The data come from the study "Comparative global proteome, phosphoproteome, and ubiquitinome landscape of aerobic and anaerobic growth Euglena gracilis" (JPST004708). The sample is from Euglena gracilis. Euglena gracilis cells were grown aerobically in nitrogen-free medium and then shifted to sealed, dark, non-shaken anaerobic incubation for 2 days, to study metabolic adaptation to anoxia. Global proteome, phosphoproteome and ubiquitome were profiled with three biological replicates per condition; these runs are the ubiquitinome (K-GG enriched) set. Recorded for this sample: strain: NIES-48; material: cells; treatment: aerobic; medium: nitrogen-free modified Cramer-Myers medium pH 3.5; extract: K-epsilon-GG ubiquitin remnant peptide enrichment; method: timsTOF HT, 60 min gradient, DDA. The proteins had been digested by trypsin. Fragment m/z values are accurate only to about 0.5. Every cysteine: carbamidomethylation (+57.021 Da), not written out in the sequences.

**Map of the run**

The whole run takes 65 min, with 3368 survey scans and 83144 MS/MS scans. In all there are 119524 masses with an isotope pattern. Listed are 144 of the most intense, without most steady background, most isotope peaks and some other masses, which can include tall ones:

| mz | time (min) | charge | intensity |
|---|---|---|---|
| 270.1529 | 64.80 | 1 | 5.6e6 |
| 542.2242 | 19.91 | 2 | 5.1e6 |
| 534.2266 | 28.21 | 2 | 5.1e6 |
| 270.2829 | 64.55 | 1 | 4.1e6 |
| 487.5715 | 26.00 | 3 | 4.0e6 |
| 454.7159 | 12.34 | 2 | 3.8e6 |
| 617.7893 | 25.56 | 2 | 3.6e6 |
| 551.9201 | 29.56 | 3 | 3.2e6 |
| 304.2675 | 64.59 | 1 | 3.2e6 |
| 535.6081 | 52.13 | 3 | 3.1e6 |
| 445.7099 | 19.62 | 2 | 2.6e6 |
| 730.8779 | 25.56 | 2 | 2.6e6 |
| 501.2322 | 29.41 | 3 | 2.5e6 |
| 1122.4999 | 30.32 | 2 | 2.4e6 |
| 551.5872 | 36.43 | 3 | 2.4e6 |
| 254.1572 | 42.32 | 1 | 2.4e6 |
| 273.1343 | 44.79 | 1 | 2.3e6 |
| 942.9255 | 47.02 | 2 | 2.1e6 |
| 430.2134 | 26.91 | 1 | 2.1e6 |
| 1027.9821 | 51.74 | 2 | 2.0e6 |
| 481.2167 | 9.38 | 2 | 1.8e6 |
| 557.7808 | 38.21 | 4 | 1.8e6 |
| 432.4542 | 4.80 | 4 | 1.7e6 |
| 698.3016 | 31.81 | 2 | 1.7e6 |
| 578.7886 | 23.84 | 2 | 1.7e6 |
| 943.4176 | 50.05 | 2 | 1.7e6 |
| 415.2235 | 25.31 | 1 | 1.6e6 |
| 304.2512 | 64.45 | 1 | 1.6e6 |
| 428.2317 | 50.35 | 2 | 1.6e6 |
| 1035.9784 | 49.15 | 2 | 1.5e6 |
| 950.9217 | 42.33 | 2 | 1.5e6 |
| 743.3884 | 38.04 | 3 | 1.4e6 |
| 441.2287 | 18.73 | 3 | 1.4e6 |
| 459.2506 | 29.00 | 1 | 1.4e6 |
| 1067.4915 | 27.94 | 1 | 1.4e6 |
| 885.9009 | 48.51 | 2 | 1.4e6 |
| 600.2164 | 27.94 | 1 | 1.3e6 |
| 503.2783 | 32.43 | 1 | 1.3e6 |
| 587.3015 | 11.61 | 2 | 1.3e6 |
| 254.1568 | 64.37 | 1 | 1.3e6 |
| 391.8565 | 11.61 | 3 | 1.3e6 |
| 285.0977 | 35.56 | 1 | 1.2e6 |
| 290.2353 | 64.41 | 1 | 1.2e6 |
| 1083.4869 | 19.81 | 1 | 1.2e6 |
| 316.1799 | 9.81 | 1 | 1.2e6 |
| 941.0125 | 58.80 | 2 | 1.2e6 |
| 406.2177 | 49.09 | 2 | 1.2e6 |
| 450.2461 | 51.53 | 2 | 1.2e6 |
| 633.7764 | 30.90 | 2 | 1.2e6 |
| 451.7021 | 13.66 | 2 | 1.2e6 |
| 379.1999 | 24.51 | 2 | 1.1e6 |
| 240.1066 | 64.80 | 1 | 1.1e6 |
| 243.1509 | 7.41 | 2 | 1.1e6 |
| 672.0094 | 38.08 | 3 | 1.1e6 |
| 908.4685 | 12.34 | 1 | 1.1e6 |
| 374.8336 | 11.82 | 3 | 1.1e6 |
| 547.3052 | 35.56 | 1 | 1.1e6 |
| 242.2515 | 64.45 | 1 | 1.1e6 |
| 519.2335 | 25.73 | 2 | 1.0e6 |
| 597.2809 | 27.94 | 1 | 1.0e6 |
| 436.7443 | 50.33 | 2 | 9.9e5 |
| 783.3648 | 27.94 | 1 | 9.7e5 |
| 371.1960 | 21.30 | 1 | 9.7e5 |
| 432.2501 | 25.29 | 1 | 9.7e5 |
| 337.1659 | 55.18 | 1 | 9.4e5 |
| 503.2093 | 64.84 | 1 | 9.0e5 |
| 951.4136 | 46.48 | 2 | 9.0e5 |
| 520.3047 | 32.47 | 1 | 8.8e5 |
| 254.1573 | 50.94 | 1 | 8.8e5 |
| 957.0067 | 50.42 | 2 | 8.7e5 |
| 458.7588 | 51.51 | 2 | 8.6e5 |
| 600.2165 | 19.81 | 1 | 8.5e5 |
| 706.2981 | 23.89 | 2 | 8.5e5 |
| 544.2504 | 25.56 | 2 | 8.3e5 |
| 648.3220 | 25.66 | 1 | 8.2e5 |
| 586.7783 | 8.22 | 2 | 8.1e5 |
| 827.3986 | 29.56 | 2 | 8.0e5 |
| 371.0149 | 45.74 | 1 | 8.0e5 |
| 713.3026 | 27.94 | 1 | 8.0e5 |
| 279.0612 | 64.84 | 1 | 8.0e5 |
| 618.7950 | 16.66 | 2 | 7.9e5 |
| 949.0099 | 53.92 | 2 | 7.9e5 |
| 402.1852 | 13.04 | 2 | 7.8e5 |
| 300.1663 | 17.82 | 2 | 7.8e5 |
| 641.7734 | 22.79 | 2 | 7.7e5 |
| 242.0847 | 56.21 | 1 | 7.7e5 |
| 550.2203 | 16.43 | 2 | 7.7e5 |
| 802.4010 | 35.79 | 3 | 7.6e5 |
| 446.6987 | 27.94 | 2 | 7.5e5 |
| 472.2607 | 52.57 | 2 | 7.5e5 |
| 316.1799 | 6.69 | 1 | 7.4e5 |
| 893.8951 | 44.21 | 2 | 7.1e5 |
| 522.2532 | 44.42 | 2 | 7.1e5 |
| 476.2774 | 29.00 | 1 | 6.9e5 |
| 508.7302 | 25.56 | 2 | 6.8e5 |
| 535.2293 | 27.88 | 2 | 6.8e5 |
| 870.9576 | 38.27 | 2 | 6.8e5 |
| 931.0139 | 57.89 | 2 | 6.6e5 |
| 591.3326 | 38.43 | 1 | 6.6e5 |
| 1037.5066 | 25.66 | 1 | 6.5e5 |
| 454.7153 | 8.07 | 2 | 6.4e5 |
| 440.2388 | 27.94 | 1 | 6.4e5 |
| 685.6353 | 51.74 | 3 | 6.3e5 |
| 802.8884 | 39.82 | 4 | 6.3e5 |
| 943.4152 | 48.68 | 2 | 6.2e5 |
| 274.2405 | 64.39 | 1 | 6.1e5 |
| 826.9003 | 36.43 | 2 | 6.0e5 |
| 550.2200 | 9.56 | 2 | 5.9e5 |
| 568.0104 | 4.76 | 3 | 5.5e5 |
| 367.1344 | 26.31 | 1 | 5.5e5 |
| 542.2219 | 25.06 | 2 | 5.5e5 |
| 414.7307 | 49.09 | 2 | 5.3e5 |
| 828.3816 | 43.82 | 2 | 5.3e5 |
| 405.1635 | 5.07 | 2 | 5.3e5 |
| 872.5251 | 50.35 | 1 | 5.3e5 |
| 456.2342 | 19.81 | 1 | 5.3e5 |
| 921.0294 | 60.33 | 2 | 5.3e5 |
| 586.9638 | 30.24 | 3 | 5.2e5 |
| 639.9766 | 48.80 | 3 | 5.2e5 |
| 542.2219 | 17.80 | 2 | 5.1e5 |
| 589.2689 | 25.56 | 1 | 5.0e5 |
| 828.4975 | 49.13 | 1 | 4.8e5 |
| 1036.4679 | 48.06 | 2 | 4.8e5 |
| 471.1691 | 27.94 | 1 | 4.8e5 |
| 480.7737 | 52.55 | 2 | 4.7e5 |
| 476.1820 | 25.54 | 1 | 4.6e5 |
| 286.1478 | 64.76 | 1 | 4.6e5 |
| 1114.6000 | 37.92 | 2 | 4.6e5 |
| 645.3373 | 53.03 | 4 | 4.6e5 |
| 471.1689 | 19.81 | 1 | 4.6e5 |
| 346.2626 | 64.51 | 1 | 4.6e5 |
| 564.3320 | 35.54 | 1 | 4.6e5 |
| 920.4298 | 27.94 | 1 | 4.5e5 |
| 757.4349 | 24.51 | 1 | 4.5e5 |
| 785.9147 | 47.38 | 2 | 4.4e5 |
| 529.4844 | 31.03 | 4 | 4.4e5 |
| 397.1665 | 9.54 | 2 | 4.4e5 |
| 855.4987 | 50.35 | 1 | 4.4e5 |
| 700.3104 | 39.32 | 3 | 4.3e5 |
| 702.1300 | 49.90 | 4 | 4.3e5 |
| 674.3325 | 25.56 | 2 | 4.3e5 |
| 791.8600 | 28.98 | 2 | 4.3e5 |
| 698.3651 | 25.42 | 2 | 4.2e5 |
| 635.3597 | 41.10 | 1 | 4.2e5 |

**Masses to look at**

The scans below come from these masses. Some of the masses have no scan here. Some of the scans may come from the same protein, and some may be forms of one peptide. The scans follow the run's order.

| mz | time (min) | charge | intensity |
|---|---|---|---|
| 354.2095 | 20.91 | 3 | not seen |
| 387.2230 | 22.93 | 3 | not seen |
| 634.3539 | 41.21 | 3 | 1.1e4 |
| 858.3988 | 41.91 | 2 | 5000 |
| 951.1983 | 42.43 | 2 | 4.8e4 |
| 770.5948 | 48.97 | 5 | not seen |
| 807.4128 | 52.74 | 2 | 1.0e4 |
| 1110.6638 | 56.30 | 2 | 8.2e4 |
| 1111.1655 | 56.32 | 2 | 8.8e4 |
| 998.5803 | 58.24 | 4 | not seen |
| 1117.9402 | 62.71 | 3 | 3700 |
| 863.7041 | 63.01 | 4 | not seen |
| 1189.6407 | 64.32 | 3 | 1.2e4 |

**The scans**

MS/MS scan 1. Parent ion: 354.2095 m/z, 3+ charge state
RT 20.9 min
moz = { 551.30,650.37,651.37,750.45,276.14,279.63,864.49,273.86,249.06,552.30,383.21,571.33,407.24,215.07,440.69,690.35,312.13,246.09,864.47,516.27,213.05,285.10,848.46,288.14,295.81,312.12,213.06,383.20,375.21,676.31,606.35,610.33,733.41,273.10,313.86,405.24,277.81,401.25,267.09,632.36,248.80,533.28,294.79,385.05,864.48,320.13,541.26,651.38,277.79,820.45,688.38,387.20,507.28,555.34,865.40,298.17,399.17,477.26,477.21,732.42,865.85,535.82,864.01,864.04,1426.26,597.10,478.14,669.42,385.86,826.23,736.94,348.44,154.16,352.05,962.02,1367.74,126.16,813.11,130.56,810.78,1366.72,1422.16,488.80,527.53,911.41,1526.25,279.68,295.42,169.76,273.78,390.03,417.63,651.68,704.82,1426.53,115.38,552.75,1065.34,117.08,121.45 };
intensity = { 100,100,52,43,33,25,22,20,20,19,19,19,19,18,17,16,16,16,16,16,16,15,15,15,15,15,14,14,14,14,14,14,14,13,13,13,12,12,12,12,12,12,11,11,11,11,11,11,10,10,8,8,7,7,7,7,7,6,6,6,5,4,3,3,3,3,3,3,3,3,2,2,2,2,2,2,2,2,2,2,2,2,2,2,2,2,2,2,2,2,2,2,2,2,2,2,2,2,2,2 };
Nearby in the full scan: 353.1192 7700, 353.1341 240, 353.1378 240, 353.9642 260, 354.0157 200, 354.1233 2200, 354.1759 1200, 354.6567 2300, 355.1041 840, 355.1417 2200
Ranking: {"VPDVVFKTR": "probable"}
From: Peroxiredoxin (prx4, W8VMP7, Euglena gracilis)
Ion assignments: y2 (276.14), b3 (312.13), b6-H2O++ (320.13), y6++ (375.21), y3-NH3 (387.20), y4-H2O (533.28), y4 (551.30), y4 13C (552.30), y5-H2O (632.36), y5 (650.37), y5 13C (651.37), y6-NH3 (732.42), y7 (864.49), y7 13C (865.40)

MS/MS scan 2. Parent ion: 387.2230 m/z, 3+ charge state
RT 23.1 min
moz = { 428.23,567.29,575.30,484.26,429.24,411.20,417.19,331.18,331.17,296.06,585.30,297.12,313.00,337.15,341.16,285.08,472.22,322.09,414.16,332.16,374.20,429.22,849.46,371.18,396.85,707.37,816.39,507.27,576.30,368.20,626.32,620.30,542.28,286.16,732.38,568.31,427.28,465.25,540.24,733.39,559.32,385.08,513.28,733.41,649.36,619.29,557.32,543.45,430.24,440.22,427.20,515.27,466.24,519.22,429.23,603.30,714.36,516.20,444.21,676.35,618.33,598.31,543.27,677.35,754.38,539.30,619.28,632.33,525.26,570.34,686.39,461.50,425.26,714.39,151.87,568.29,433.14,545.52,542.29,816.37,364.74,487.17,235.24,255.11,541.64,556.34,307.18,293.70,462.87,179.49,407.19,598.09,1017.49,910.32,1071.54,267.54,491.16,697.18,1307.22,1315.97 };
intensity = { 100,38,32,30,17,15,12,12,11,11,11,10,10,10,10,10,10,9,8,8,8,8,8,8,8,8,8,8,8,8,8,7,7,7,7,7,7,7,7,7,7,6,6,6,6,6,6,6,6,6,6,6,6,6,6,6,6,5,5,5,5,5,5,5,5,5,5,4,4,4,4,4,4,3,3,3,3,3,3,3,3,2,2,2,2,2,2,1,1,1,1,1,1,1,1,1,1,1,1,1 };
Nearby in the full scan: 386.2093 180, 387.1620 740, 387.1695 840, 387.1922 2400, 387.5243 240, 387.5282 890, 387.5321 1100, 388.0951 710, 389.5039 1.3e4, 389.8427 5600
Ranking: {"K(gg)AGLTFPVGR": "confident"}
From: Histone H2A (P40279, Euglena gracilis)
Ion assignments: b2-H2O (296.06), y3 (331.18), b3 (371.18), y4-NH3 (411.20), y4 (428.23), y4 13C (429.22), b4 (484.26), b5-H2O (567.29), y5 (575.30), y5 13C (576.30), b5 (585.30), y6 (676.35), b6-H2O (714.36), b6 (732.38)

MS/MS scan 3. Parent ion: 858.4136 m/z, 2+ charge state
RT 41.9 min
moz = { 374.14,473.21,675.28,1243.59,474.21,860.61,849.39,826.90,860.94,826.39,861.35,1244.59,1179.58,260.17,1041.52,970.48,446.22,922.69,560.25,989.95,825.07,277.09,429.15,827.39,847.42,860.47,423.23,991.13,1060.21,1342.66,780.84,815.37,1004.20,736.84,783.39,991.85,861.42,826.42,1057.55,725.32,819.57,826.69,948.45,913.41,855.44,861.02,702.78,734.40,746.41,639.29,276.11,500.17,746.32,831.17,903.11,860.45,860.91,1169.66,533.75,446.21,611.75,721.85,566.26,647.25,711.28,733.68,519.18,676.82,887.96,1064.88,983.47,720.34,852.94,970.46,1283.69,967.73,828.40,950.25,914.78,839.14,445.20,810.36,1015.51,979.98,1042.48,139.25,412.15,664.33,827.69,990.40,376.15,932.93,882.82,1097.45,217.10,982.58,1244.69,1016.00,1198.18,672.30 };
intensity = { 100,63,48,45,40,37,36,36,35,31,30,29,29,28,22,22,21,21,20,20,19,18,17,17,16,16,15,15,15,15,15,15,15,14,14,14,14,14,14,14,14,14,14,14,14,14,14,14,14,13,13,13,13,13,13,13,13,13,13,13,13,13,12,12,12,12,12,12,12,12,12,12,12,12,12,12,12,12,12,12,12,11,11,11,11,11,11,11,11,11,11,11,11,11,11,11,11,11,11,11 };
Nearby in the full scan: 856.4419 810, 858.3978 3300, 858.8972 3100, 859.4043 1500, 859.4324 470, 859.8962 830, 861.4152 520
Ranking: {"PFEVSDADTM(ox)LAYLK": "confident"}
From: Peroxiredoxin (prx4, W8VMP7, Euglena gracilis)
Ion assignments: a2 (217.10), y2 (260.17), b3 (374.14), y3 (423.23), a4 (445.20), b4 (473.21), b5 (560.25), a6 (647.25), b6 (675.28), b7 (746.41), p-H2O++ (849.39), y7 (855.44), b8 (861.35), y8 (970.48), y9 (1041.52), y9 13C (1042.48), y11 (1243.59), y11 13C (1244.59), y12 (1342.66)

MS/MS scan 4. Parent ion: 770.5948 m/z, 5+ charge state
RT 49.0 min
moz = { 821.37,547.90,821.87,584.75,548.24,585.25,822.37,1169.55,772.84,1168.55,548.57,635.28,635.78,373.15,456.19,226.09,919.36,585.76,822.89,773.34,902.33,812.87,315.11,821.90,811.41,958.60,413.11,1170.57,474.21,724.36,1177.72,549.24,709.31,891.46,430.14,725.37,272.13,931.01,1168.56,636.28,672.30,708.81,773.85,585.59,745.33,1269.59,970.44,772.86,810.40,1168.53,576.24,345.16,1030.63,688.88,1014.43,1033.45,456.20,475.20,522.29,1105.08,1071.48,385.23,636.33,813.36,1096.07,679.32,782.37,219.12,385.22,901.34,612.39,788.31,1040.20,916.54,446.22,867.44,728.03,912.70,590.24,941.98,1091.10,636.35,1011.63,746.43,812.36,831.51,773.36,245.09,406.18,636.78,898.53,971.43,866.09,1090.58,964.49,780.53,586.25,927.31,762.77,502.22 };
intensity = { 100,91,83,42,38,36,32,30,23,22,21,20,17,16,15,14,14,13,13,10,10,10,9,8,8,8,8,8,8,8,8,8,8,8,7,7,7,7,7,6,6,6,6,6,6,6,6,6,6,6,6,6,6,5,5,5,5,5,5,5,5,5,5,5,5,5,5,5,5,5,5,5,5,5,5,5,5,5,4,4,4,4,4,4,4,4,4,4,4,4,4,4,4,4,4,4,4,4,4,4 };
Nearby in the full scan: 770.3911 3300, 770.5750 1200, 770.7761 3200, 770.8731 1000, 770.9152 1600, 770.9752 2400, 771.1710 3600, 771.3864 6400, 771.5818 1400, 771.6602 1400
Ranking: {"WQDTTTADLFAGKKVVVFSLPGAFTPTCSSNHLPR": "confident"}
From: Peroxiredoxin (prx4, W8VMP7, Euglena gracilis)
Ion assignments: y2 (272.13), b2 (315.11), y3 (385.23), b3-NH3 (413.11), b3 (430.14), y4 (522.29), y10++ (584.75), y11++ (635.28), y14++ (772.84), y7 (810.40), y15++ (821.37), b8-H2O (901.34), b8-NH3 (902.33), b8 (919.36), y8 (970.44), y8 13C (971.43), y9 (1071.48), y10 (1168.55), y11 (1269.59)

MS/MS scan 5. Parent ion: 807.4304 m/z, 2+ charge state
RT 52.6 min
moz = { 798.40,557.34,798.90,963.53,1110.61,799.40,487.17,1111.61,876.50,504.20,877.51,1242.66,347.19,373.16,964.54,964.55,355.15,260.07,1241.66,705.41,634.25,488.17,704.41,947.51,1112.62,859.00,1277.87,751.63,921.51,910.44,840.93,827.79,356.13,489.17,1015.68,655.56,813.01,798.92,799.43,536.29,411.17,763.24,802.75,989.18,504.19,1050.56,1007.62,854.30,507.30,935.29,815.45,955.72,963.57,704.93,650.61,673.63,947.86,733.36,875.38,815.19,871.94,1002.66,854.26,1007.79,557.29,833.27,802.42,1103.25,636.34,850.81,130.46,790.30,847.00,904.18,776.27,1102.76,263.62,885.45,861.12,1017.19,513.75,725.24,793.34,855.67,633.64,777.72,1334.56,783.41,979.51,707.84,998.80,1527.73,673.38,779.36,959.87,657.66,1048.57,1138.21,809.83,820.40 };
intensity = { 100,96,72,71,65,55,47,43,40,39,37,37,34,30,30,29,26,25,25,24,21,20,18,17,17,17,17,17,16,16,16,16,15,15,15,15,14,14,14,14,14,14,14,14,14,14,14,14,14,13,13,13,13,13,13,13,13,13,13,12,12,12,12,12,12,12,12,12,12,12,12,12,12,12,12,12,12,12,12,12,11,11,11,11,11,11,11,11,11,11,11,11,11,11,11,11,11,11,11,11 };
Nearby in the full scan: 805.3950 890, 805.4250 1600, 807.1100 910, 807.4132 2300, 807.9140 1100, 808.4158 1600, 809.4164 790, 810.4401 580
Ranking: no reliable match

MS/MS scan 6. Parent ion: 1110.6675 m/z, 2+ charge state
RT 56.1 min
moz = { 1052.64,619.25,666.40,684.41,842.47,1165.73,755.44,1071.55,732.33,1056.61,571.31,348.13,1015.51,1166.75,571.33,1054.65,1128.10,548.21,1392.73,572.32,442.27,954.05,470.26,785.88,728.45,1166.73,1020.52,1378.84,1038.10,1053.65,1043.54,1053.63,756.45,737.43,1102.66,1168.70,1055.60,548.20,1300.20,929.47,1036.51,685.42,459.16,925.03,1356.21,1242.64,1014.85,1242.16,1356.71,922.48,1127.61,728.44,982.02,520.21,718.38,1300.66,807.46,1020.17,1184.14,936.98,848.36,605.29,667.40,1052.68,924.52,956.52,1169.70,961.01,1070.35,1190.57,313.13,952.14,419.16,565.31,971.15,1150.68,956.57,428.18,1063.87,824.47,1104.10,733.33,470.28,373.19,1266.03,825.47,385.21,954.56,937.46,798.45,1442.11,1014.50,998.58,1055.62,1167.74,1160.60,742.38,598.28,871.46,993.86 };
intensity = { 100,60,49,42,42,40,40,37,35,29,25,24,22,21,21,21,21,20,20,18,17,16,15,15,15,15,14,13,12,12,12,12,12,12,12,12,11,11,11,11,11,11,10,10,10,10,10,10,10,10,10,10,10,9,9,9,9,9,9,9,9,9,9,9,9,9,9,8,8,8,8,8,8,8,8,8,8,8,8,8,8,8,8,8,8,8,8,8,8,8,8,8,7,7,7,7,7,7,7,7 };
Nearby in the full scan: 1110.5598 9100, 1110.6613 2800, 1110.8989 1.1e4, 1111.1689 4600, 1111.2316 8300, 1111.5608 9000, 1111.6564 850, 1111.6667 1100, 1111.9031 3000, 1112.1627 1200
Ranking: {"LLSGVTIASGGVLPNIQQVLLK": "confident"}
From: Histone H2A (P40279, Euglena gracilis)
Ion assignments: y3 (373.19), a5 (442.27), b5 (470.26), b6 (571.31), b7-H2O (666.40), b7-H2O 13C (667.40), b7 (684.41), b7 13C (685.42), y6 (728.45), b8-H2O (737.43), b8 (755.44), b8 13C (756.45), b9 (842.47), a10 (871.46), y8-H2O (937.46), y19++ (954.05), b11 (956.52), y9 (1052.64), b12 (1055.62), b13-H2O (1150.68), y10 (1165.73), y10 13C (1166.73), b13 (1168.70), b13 13C (1169.70), y13 (1378.84)

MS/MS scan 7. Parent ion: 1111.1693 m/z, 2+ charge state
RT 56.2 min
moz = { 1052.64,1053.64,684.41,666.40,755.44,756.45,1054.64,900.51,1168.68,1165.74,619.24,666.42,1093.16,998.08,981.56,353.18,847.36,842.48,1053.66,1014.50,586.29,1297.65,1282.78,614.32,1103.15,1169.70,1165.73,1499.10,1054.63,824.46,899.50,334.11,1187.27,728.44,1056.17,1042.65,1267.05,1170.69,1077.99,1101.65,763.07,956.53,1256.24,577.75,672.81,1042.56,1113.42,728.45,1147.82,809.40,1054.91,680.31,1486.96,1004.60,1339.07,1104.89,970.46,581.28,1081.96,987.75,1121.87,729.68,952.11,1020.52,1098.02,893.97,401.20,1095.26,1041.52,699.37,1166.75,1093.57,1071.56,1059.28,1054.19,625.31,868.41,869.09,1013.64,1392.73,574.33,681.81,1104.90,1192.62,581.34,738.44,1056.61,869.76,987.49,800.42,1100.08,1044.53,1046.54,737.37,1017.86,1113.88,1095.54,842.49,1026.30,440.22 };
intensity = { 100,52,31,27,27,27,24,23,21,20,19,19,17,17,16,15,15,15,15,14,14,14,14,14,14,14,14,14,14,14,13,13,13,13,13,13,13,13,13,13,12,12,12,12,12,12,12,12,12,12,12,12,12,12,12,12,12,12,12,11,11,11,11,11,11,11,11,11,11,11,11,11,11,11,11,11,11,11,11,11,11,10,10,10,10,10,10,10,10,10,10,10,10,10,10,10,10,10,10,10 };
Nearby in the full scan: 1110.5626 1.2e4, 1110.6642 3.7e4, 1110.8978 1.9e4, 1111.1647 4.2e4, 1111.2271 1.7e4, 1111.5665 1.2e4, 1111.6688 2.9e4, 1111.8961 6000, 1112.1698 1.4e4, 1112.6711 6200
Ranking: {"LLSGVTIASGGVLPNIQQVLLK as its M+1 isotope": "likely", "LLSGVTIASGGVLPN(deam)IQQVLLK": "unlikely"}
From: Histone H2A (P40279, Euglena gracilis), if the peptide is right
Ion assignments, assuming the first: b4-H2O (353.18), b7-H2O (666.40), b7 (684.41), y6 (728.44), b8-H2O (737.37), b8 (755.44), b9-H2O or y7-NH3 (824.46), b9 (842.48), b10 (899.50), b11 (956.53), y9 (1052.64), y9 13C (1053.64), y21++ (1054.19), p-H2O++ (1101.65), y10 (1165.74), y10 13C (1166.75), b13 (1168.68), b13 13C (1169.70)

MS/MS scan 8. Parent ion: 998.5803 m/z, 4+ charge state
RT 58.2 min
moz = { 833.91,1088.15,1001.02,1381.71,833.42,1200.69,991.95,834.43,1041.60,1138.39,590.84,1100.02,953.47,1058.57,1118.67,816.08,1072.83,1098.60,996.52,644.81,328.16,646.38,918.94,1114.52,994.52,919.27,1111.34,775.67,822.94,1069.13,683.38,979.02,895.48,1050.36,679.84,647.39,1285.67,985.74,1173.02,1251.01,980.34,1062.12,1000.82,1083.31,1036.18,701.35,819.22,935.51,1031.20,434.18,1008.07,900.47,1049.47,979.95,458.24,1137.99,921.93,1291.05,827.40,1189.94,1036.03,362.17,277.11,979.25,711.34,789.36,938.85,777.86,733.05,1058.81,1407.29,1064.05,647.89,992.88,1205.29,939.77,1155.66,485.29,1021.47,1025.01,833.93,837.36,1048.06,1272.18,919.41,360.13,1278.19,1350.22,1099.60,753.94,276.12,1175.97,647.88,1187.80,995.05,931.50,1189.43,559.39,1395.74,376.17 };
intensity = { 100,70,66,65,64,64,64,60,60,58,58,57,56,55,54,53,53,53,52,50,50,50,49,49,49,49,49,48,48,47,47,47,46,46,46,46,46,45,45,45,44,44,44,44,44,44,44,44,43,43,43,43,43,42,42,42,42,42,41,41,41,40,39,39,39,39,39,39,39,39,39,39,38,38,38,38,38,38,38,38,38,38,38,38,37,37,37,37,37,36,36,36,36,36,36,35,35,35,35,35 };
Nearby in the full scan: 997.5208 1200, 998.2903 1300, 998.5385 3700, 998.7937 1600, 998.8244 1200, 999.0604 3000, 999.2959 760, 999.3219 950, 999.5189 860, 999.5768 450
Ranking: {"FLTLAVRNDEELNKLLSGVTIASGGVLPNIQQVLLKK": "confident"}
From: Histone H2A (P40279, Euglena gracilis)
Ion assignments: b3 (362.17)

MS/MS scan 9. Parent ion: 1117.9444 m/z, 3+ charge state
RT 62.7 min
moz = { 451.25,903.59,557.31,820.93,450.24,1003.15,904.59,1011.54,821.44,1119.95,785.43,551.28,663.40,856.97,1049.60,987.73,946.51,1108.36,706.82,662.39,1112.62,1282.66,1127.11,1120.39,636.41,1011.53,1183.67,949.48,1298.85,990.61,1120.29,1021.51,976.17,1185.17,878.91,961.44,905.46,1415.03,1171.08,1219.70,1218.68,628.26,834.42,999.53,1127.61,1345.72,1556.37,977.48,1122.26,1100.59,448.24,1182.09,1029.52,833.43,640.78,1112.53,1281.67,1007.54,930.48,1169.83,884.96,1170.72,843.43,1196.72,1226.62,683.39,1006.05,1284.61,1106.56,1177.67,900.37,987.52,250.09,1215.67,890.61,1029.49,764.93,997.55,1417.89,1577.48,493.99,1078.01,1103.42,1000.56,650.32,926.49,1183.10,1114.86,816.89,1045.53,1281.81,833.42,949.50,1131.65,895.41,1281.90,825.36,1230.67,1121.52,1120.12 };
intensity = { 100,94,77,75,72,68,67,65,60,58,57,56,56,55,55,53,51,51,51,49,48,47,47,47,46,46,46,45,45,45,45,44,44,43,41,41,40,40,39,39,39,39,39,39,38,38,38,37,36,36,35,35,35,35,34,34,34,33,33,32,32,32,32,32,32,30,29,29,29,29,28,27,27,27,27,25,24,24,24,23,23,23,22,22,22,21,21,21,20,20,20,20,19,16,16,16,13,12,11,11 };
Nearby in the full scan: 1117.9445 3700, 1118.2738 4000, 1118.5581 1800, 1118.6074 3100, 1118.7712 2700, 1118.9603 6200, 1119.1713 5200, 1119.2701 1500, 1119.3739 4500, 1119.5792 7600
Ranking: not identified

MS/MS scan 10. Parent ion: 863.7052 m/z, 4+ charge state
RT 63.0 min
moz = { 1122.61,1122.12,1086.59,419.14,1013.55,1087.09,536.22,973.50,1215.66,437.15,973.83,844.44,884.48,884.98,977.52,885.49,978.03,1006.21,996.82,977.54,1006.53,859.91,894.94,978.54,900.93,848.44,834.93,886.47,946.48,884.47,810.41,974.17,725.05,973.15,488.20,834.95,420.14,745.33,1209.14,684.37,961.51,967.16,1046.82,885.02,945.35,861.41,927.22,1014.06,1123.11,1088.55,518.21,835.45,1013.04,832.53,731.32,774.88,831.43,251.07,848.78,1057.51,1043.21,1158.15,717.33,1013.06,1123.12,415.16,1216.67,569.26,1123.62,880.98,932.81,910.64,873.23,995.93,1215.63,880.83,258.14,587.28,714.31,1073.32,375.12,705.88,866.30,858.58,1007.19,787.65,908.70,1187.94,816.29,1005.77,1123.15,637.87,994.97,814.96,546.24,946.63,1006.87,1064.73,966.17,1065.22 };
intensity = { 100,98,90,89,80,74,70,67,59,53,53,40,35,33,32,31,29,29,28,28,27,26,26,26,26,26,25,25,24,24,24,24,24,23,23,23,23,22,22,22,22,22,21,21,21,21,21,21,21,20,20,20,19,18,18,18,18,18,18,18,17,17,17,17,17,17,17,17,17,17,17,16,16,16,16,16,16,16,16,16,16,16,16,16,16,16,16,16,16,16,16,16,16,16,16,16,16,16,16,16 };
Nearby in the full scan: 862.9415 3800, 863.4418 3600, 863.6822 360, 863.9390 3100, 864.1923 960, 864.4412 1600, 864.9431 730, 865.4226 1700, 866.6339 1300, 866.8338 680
Ranking: {"YSWVSTADLWAFASVVATEVSGGPKIPFRPGR": "probable"}
From: Ascorbate peroxidase (apx, Q8LP26, Euglena gracilis)
Ion assignments: b2 (251.07), b3-H2O (419.14), b3-H2O 13C (420.14), b3 (437.15), b4-H2O (518.21), b4 (536.22), y16++ (834.93), y17++ (884.48), y19++ (977.52), y20++ (1013.55), b19++ (1043.21), y21++ (1086.59), y22++ (1122.61), y23++ (1215.66)

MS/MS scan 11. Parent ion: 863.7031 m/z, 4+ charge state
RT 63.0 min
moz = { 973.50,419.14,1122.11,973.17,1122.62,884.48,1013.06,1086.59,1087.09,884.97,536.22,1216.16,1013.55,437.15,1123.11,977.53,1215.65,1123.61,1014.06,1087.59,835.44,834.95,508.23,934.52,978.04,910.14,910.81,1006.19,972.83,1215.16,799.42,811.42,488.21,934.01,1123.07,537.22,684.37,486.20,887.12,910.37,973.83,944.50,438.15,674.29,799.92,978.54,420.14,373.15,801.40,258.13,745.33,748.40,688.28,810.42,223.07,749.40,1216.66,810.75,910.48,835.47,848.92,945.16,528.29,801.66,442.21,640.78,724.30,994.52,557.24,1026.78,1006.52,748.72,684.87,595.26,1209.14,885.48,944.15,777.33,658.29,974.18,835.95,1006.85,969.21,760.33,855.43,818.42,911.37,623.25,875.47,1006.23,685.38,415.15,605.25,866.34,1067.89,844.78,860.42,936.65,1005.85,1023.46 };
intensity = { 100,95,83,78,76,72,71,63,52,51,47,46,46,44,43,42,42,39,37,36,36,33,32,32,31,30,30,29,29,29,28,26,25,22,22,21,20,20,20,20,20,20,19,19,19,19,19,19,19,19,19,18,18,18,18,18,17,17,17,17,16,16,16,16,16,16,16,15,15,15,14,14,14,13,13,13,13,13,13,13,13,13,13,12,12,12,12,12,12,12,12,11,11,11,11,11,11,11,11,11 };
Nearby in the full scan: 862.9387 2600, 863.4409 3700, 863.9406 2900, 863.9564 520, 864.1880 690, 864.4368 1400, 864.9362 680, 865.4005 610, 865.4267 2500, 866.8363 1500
The same precursor as scan 10 and at about the same time. Recurring here: scan 10's b3, b4, y17++, y19++, y20++, y21++ and y23++.
Ranking: {"YSWVSTADLWAFASVVATEVSGGPKIPFRPGR": "confident"}
From: Ascorbate peroxidase (apx, Q8LP26, Euglena gracilis)
Ion assignments: a2 (223.07), b3-H2O (419.14), b3-H2O 13C (420.14), b3 (437.15), b4 (536.22), b4 13C (537.22), b5-H2O or b10++ (605.25), b5 (623.25), b6 (724.30), b7-H2O (777.33), y16++ (835.44), y17++ (884.48), b8 (910.37), y18++ (934.52), y28+++ (973.17), y19++ (977.53), y20++ (1013.06), b9 (1023.46), y21++ (1086.59), y22++ (1122.11), y23++ (1215.65)

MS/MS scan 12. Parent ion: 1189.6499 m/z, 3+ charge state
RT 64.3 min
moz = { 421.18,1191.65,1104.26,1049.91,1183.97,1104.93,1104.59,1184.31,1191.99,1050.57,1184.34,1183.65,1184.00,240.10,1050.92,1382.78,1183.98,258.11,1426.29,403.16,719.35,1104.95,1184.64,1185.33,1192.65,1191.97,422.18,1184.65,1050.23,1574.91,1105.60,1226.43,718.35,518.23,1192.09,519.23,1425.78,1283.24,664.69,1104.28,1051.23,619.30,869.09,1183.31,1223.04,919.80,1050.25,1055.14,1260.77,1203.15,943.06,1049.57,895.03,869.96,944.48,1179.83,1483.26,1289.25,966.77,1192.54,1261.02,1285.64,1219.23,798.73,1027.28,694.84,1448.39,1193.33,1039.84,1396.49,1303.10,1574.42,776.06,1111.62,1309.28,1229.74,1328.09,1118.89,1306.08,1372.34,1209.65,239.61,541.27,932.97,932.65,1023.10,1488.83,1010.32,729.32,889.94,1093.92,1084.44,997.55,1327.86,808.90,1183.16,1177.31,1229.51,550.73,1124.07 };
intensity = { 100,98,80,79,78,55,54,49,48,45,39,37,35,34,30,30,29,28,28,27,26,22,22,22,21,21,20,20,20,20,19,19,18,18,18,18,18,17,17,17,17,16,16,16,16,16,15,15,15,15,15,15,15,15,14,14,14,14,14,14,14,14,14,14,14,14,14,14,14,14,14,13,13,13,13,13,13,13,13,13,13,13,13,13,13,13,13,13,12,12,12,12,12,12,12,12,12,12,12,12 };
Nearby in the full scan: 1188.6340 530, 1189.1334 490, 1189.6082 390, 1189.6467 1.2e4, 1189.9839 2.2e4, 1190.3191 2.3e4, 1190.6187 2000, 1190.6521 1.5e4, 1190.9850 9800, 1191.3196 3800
Ranking: {"EKYPTVSTADLWALASVVAIEVAGGPVIPFRPGR": "probable"}
From: Ascorbate peroxidase (apx, Q8LP26, Euglena gracilis)
Ion assignments: b2-H2O (240.10), b2 (258.11), b3-H2O or b7++ (403.16), b3 (421.18), b3 13C (422.18), b4 (518.23), b5 (619.30), b6 (718.35), y6 (729.32), b18++ (966.77), y31+++ or b20-H2O++ (1049.91), y32+++ (1104.26), p-H2O+++ (1183.97), y28++ (1425.78)

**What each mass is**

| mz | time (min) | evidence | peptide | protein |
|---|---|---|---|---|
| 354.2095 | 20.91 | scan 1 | VPDVVFKTR | prx4 |
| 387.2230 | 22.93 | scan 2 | K(gg)AGLTFPVGR | Histone H2A (P40279) |
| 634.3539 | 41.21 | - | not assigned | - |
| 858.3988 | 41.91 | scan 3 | PFEVSDADTM(ox)LAYLK | prx4 |
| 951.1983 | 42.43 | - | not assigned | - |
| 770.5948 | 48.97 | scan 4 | WQDTTTADLFAGKKVVVFSLPGAFTPTCSSNHLPR | prx4 |
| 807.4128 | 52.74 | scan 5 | not assigned | - |
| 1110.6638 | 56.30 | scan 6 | LLSGVTIASGGVLPNIQQVLLK | Histone H2A (P40279) |
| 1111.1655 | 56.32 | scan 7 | LLSGVTIASGGVLPNIQQVLLK as its M+1 isotope (uncertain) | Histone H2A (P40279), if the peptide is right |
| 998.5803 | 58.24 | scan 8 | FLTLAVRNDEELNKLLSGVTIASGGVLPNIQQVLLKK | Histone H2A (P40279) |
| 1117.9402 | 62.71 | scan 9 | not assigned | - |
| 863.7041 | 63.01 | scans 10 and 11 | YSWVSTADLWAFASVVATEVSGGPKIPFRPGR | apx |
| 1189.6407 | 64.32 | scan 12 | EKYPTVSTADLWALASVVAIEVAGGPVIPFRPGR | apx |

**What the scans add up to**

- Scans 1, 3 and 4: 3 peptides of Peroxiredoxin (prx4, W8VMP7, Euglena gracilis). These scans cover residues 7-15, 28-62 and 159-173 of its 188 residues.
- Scans 2, 6 and 8: 3 peptides of Histone H2A (P40279, Euglena gracilis). These scans cover residues 35-44 and 97-133 of its 136 residues. Scan 7 may belong here too.
- Scans 10, 11 and 12: 2 peptides of Ascorbate peroxidase (apx, Q8LP26, Euglena gracilis). These scans cover residues 204-237 and 463-494 of its 649 residues.